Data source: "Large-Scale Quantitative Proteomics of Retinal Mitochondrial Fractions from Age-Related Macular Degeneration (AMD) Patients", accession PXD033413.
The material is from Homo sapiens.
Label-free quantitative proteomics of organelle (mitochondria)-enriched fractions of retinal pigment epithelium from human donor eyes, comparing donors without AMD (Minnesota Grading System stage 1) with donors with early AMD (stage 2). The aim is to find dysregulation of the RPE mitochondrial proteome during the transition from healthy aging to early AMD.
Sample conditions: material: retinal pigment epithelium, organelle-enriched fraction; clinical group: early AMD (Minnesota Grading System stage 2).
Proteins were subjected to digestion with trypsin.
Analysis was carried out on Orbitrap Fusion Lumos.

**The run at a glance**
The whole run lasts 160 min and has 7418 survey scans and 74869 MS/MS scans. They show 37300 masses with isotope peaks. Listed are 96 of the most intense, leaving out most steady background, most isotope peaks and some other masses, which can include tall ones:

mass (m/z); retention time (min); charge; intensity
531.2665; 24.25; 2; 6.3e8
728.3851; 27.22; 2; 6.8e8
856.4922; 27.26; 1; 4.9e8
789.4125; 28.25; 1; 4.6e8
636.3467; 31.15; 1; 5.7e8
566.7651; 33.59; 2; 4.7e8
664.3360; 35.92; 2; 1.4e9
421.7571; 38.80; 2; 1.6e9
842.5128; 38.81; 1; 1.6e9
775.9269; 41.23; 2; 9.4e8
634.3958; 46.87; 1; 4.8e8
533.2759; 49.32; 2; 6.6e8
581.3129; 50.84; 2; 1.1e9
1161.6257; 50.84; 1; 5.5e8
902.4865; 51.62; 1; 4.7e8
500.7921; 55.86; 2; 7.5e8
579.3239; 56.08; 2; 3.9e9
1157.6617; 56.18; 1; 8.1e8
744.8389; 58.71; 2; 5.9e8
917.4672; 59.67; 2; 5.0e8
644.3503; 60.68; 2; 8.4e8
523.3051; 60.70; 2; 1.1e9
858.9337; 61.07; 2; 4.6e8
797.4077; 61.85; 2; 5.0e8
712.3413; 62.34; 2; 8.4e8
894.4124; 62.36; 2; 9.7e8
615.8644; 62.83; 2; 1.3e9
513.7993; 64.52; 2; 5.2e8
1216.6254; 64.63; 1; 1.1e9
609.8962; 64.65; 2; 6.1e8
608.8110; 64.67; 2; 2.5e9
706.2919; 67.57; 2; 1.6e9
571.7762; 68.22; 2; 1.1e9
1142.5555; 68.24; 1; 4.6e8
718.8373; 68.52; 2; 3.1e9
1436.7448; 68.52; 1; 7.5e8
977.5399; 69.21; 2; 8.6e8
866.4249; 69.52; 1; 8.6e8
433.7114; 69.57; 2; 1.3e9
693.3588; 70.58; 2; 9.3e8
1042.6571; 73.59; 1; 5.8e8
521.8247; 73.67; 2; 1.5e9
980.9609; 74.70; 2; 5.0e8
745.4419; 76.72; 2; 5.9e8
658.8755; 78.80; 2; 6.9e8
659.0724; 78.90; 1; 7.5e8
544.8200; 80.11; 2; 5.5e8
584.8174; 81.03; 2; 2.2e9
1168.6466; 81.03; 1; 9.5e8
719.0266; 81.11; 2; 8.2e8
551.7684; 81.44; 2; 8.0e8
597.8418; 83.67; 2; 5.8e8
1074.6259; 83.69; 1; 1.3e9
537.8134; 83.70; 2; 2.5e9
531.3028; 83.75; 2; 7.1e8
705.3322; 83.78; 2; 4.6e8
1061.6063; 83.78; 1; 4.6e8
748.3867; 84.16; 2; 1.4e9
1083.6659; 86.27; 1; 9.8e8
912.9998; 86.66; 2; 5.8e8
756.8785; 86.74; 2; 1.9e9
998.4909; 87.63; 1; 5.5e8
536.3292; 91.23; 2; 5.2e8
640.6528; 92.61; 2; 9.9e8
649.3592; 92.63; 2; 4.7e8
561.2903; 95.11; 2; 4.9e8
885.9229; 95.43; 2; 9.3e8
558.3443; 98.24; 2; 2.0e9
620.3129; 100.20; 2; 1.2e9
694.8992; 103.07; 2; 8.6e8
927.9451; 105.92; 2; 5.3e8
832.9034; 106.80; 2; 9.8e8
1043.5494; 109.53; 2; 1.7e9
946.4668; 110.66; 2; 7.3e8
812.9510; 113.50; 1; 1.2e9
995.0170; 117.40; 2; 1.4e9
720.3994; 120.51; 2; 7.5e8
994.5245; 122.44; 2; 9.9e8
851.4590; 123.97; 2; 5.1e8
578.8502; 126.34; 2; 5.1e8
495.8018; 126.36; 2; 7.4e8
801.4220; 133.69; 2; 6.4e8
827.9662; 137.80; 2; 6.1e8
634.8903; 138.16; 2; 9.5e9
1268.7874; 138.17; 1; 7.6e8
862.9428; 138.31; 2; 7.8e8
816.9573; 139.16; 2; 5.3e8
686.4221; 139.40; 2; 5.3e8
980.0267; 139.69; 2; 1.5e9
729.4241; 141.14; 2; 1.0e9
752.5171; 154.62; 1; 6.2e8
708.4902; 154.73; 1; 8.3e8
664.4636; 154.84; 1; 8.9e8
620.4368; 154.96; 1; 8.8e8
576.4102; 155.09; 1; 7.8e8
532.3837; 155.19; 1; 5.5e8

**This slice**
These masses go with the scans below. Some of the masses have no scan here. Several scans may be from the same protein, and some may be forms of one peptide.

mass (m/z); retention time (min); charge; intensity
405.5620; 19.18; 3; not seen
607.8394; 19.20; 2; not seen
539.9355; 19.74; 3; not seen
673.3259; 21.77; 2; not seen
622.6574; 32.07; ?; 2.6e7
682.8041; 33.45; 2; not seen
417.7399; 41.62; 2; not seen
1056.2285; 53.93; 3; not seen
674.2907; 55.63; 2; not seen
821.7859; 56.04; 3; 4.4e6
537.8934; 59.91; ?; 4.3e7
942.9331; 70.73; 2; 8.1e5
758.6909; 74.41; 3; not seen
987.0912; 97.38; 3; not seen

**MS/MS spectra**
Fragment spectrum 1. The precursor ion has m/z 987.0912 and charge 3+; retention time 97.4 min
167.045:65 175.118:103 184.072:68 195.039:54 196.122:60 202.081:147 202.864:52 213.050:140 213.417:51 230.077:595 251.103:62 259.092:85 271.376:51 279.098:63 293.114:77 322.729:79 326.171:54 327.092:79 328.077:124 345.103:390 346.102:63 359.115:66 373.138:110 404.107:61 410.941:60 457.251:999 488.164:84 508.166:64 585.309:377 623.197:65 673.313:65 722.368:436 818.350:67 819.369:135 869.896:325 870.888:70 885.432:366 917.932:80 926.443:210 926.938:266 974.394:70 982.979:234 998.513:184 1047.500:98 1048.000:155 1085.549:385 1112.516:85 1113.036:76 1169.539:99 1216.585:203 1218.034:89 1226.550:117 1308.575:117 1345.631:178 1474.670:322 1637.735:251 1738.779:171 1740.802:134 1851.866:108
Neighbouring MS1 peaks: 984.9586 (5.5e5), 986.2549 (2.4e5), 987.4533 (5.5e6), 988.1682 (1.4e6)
Ranked matches: {"NDDYDNEEILTYEEMSLYHQPANR": 0.99}
Explained peaks:
175.118 → y1
202.081 → a2
213.050 → b2-NH3
230.077 → b2
251.103 → internal DY-CO
259.092 → internal EE
279.098 → internal DY
293.114 → internal YE
327.092 → b3-H2O
328.077 → b3-NH3
345.103 → b3
457.251 → y4
488.164 → internal DNEE
508.166 → b4
585.309 → y5
623.197 → b5
673.313 → y11²⁺
722.368 → y6
819.369 → y13²⁺
869.896 → y14²⁺
885.432 → y7
917.932 → y15-NH3²⁺
926.443 → y15²⁺
926.938 → y15²⁺ M+1
982.979 → y16²⁺
998.513 → y8
1047.500 → y17²⁺
1048.000 → y17²⁺ M+1
1085.549 → y9
1216.585 → y10
1218.034 → y20-NH3²⁺
1226.550 → y20²⁺
1345.631 → y11
1474.670 → y12
1637.735 → y13
1738.779 → y14
1851.866 → y15

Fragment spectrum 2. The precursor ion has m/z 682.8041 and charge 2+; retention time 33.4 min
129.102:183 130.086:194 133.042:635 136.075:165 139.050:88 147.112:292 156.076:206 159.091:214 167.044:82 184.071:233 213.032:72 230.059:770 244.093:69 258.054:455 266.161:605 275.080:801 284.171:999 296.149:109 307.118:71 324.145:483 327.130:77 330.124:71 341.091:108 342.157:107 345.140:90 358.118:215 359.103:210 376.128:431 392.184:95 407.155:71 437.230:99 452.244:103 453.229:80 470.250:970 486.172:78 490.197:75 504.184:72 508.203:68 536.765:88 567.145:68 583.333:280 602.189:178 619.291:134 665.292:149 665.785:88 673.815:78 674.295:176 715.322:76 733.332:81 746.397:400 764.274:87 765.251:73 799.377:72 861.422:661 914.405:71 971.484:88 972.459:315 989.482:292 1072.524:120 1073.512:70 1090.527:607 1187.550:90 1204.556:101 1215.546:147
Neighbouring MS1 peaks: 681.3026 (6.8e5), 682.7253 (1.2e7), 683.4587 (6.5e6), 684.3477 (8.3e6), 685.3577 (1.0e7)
Ranked matches: {"C[Carbamidomethyl]NTQDYIWHK": 0.99}
Explained peaks:
129.102 → y1-H2O
130.086 → y1-NH3
133.042 → a1
136.075 → immonium Y
147.112 → y1
159.091 → immonium W
244.093 → internal QD
258.054 → b2-NH3
266.161 → y2-H2O
275.080 → b2
284.171 → y2
296.149 → internal WH-CO
324.145 → internal WH
327.130 → internal TQD-H2O
345.140 → internal TQD
358.118 → b3-H2O
359.103 → b3-NH3
376.128 → b3
392.184 → internal DYI
407.155 → internal QDY
437.230 → internal IWH
470.250 → y3
486.172 → b4-H2O
504.184 → b4
508.203 → internal TQDY
536.765 → y8-H2O²⁺
583.333 → y4
602.189 → b5-NH3
674.295 → prec-NH3²⁺
746.397 → y5
765.251 → b6-NH3
861.422 → y6
972.459 → y7-NH3
989.482 → y7
1072.524 → y8-H2O
1090.527 → y8
1187.550 → y9-NH3

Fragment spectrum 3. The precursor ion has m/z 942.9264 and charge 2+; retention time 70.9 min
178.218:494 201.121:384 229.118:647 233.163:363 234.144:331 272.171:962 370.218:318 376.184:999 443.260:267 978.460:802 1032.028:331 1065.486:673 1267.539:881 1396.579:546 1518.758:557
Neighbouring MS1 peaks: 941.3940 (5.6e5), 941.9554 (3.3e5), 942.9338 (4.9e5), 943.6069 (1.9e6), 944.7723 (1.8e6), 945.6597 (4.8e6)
Ranked matches: {"LDFIESDSPC[Carbamidomethyl]SSEALSK": 0.90}
Explained peaks:
201.121 → a2
229.118 → b2
234.144 → y2
376.184 → b3
978.460 → y9
1065.486 → y10
1267.539 → y12
1396.579 → y13

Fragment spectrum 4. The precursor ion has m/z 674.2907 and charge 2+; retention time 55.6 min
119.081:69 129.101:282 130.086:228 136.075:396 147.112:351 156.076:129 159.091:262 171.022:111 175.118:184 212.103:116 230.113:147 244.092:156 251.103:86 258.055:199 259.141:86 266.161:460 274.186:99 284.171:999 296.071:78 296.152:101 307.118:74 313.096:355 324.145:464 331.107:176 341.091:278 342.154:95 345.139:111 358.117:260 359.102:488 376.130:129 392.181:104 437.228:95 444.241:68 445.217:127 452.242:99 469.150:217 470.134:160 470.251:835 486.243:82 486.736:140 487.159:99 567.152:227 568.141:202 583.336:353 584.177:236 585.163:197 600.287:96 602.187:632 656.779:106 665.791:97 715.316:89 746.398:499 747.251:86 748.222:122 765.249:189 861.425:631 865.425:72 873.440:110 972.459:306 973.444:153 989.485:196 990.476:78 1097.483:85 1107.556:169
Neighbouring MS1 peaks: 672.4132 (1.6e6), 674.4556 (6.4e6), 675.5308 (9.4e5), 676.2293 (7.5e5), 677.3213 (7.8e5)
Against scan 2, this peptide measures about 17.03 Da lighter. Shared peaks include scan 2's y1, y2, y3, y4, y5, y6 and y7. Shifted by that mass: scan 2's b2 to 258.055, b3 to 359.102, b4 to 487.159.
Ranked matches: {"C[Carbamidomethyl]N[Ammonia-loss]TQDYIWHK": 0.60, "C[Carbamidomethyl]NTQ[Ammonia-loss]DYIWHK": 0.10, "none of these": 0.30}
These differ only in where the modification sits.
Explained peaks for the leading candidate:
129.101 → y1-H2O
130.086 → y1-NH3
136.075 → immonium Y
147.112 → y1
159.091 → immonium W
212.103 → internal TQ-H2O
230.113 → internal TQ
244.092 → internal QD
258.055 → b2
266.161 → y2-H2O
284.171 → y2
296.152 → internal WH-CO
324.145 → internal WH
331.107 → a3
341.091 → b3-H2O
345.139 → internal TQD
359.102 → b3
392.181 → internal DYI
437.228 → internal IWH
452.242 → y3-H2O
469.150 → b4-H2O
470.134 → b4-NH3
470.251 → y3
486.243 → y7-H2O²⁺
486.736 → y7-NH3²⁺
487.159 → b4
583.336 → y4
584.177 → b5-H2O
585.163 → b5-NH3
602.187 → b5
746.398 → y5
748.222 → b6-NH3
765.249 → b6
861.425 → y6
972.459 → y7-NH3
989.485 → y7

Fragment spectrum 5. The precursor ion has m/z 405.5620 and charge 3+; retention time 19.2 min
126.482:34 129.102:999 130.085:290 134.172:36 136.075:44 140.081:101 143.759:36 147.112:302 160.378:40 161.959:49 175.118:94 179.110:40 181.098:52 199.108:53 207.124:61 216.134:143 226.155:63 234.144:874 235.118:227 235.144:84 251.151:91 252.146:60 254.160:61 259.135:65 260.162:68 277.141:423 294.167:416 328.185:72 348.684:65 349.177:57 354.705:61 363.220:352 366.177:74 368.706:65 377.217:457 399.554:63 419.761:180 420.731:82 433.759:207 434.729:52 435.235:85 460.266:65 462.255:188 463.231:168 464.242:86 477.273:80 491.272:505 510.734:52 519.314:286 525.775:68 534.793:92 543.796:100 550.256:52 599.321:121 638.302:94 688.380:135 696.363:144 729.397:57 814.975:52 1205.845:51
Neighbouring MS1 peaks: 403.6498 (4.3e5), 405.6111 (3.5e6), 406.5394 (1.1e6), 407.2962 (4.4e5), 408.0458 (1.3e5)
Ranked matches: {"HRPKPHLDSK": 0.99}
Explained peaks:
129.102 → y1-H2O
130.085 → y1-NH3
147.112 → y1
207.124 → internal PH-CO
216.134 → y2-H2O
226.155 → internal PK
234.144 → y2
235.118 → internal PH
251.151 → internal HL
254.160 → internal RP
260.162 → b4²⁺
277.141 → b2-NH3
294.167 → b2
348.684 → y6²⁺
349.177 → y3
363.220 → a3
366.177 → internal HLD
368.706 → b6-NH3²⁺
377.217 → b6²⁺
399.554 → prec-H2O³⁺
433.759 → b7²⁺
460.266 → internal PKPH
462.255 → y4
463.231 → internal PHLD
491.272 → b8²⁺
519.314 → b4
525.775 → b9-H2O²⁺
534.793 → b9²⁺
599.321 → y5
688.380 → internal PKPHLD
696.363 → y6

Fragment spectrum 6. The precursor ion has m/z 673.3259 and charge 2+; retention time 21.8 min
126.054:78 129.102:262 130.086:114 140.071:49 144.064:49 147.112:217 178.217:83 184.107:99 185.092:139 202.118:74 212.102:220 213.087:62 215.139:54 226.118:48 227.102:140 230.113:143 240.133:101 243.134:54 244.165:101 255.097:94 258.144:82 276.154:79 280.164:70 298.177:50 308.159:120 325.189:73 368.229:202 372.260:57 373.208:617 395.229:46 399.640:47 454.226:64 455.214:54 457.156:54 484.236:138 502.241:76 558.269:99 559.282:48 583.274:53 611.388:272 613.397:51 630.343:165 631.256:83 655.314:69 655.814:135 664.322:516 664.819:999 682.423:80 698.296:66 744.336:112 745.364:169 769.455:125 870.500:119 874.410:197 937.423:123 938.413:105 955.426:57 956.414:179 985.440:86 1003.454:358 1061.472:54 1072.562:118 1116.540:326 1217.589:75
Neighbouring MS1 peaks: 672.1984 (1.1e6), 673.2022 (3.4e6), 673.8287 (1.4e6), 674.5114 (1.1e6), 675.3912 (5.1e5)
Ranked matches: {"QTIEEDKEPEK": 0.99}
Explained peaks:
129.102 → y1-H2O
130.086 → y1-NH3
147.112 → y1
202.118 → a2
212.102 → b2-H2O
213.087 → b2-NH3
215.139 → internal TI
227.102 → internal EP
230.113 → b2
243.134 → internal IE
258.144 → y2-H2O
276.154 → y2
325.189 → b3-H2O
373.208 → y3
454.226 → b4-H2O
455.214 → b4-NH3
484.236 → y4-H2O
583.274 → b5-H2O
630.343 → y5
664.322 → prec-H2O²⁺
664.819 → prec-NH3²⁺
698.296 → b6-H2O
745.364 → y6
874.410 → y7
955.426 → b8-H2O
956.414 → b8-NH3
985.440 → y8-H2O
1003.454 → y8
1116.540 → y9
1217.589 → y10

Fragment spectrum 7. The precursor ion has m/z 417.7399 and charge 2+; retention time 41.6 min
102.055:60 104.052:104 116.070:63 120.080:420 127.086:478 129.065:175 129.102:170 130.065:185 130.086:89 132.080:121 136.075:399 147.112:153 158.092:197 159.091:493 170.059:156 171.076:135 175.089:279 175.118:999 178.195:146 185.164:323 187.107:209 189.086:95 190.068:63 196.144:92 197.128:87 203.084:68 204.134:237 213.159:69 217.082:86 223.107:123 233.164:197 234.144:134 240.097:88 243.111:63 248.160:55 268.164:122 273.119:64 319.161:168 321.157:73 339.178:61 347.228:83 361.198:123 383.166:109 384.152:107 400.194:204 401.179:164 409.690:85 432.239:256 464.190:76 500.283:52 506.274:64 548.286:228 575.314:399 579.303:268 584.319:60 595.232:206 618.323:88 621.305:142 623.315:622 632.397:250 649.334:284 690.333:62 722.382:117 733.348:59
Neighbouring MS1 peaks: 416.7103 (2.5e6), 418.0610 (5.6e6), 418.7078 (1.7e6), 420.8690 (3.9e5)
Ranked matches: {"AMATLLSK": 0.90}
Explained peaks:
104.052 → immonium M
129.102 → y1-H2O
130.086 → y1-NH3
147.112 → y1
175.089 → a2
203.084 → b2
234.144 → y2
347.228 → y3
632.397 → y6

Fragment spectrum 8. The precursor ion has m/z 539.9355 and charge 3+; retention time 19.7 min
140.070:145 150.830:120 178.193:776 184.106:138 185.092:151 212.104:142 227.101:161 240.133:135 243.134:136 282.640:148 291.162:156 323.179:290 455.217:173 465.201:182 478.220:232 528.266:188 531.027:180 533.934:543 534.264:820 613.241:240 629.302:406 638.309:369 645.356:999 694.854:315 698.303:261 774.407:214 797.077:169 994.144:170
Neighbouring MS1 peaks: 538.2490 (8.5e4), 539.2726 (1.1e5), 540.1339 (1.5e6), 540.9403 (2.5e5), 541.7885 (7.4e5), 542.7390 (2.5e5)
Ranked matches: {"QTIEEDKEPEKSGK": 0.90}
Explained peaks:
212.104 → b2-H2O
227.101 → internal EP
243.134 → internal IE
291.162 → y3
323.179 → y6²⁺
455.217 → b4-NH3
478.220 → b8-H2O²⁺
533.934 → prec-H2O³⁺
534.264 → prec-NH3³⁺
629.302 → y11-H2O²⁺
638.309 → y11²⁺
645.356 → y6
694.854 → y12²⁺
698.303 → b6-H2O
774.407 → y7

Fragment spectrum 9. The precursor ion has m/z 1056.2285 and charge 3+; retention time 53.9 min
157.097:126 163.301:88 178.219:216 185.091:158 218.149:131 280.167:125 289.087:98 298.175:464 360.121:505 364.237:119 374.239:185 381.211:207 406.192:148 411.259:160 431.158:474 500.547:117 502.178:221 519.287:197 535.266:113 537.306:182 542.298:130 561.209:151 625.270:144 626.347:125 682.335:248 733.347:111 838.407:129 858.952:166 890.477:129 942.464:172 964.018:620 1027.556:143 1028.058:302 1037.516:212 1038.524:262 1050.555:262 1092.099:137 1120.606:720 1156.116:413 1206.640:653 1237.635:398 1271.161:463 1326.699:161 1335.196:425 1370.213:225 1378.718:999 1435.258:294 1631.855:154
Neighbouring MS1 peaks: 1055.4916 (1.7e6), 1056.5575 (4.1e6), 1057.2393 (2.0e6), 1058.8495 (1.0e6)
Ranked matches: {"SPLLSQETAGQKPLSVHRPPTSGC[Carbamidomethyl]LGPVPR": 0.90}
Explained peaks:
157.097 → a2
185.091 → b2
280.167 → b3-H2O
298.175 → b3
411.259 → b4
626.347 → b6
858.952 → y16²⁺
942.464 → y9
964.018 → y18²⁺
1028.058 → y19²⁺
1050.555 → prec-NH3³⁺
1092.099 → y20²⁺
1120.606 → y21²⁺
1156.116 → y22²⁺
1206.640 → y23²⁺
1237.635 → y12
1271.161 → y24²⁺
1326.699 → y25-NH3²⁺
1335.196 → y25²⁺
1370.213 → y26-NH3²⁺
1378.718 → y26²⁺
1435.258 → y27²⁺

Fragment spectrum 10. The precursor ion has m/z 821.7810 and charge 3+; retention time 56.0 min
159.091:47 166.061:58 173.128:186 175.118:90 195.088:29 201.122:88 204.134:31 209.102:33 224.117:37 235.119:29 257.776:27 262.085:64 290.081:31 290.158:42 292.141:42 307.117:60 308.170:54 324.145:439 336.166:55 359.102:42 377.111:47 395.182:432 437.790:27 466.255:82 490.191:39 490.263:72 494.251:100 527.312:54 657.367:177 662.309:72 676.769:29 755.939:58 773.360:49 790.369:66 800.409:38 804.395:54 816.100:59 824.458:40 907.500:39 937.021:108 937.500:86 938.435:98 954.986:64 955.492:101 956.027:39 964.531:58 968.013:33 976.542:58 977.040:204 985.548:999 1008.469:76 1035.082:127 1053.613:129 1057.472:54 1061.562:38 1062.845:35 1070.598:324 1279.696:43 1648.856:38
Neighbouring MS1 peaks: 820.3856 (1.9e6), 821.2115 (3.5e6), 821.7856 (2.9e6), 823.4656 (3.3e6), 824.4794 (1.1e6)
Ranked matches: {"WHAVPPQHTLGSVPGSSIALRPR": 0.90}
Explained peaks:
159.091 → immonium W
173.128 → internal SI-CO
175.118 → y1
201.122 → internal SI
209.102 → internal HA
308.170 → internal HAV
324.145 → b2
395.182 → b3
466.255 → a4
494.251 → b4
527.312 → y10²⁺
755.939 → y15²⁺
816.100 → prec-NH3³⁺
937.021 → y18²⁺
976.542 → y19-H2O²⁺
977.040 → y19-NH3²⁺
985.548 → y19²⁺
1035.082 → y20²⁺
1053.613 → y10
1070.598 → y21²⁺

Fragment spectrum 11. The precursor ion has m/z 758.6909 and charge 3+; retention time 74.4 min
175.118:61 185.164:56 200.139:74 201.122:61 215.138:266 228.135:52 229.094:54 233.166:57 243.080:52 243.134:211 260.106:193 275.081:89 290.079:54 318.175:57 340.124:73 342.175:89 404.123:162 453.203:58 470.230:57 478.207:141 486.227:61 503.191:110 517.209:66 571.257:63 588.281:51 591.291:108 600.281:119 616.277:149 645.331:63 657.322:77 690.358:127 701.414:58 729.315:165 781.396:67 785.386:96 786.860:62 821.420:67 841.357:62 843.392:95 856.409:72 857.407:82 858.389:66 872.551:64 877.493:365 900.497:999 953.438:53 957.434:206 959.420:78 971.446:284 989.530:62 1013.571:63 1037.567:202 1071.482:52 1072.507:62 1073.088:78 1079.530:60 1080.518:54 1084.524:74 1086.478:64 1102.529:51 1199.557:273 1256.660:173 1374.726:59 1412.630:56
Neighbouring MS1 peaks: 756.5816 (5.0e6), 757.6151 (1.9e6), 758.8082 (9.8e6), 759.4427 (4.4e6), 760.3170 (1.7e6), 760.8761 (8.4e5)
Ranked matches: {"LEGGKGDQADLDVNC[Carbamidomethyl]LQNNLT": 0.90}
Explained peaks:
215.138 → a2
243.134 → b2
486.227 → b10²⁺
600.281 → b12²⁺
657.322 → b7
785.386 → b8
786.860 → b15²⁺
843.392 → b16²⁺
856.409 → b9
953.438 → b10-H2O
959.420 → y8-NH3
971.446 → b10
1084.524 → b11
1199.557 → b12

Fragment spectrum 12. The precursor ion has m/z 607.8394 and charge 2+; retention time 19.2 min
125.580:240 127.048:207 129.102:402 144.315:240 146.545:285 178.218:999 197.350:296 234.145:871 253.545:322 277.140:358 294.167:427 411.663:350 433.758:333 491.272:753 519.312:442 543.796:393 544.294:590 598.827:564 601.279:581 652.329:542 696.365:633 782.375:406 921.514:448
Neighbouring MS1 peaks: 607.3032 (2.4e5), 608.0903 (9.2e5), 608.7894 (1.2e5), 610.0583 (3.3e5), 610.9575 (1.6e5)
Same neutral mass as scan 5, in a different charge state and at about the same time. Shared peaks include that scan's b2, b4, b7²⁺, b8²⁺, y2 and y6.
Ranked matches: {"HRPKPHLDSK": 0.90}
Explained peaks:
129.102 → y1-H2O
234.145 → y2
277.140 → b2-NH3
294.167 → b2
433.758 → b7²⁺
491.272 → b8²⁺
519.312 → b4
696.365 → y6
921.514 → y8

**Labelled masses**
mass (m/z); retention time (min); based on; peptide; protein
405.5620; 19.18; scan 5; HRPKPHLDSK; SPATA20
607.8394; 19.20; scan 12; HRPKPHLDSK; SPATA20
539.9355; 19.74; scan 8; QTIEEDKEPEKSGK; PALS1
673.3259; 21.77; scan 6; QTIEEDKEPEK; PALS1
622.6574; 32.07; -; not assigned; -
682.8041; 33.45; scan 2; C[Carbamidomethyl]NTQDYIWHK; CSPG5
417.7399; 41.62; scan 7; AMATLLSK; SLC12A2
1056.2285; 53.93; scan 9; SPLLSQETAGQKPLSVHRPPTSGC[Carbamidomethyl]LGPVPR; TSPAN10
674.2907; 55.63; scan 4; C[Carbamidomethyl]N[Ammonia-loss]TQDYIWHK (uncertain); CSPG5, if the peptide is right
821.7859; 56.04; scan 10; WHAVPPQHTLGSVPGSSIALRPR; CSPG5
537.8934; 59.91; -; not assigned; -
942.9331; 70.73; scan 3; LDFIESDSPC[Carbamidomethyl]SSEALSK; EIF4G3
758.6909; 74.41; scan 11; LEGGKGDQADLDVNC[Carbamidomethyl]LQNNLT; CSPG5
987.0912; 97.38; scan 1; NDDYDNEEILTYEEMSLYHQPANR; PALS1

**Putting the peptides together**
- Scans 1, 6 and 8: 3 peptides of Protein PALS1 (PALS1, Q8N3R9). These scans cover residues 421-434 and 455-478 of its 675 residues.
- Scans 2, 10 and 11: 3 peptides of Chondroitin sulfate proteoglycan 5 (CSPG5, O95196). These scans cover residues 320-342, 399-408 and 546-566 of its 566 residues. Scan 4 may belong here too.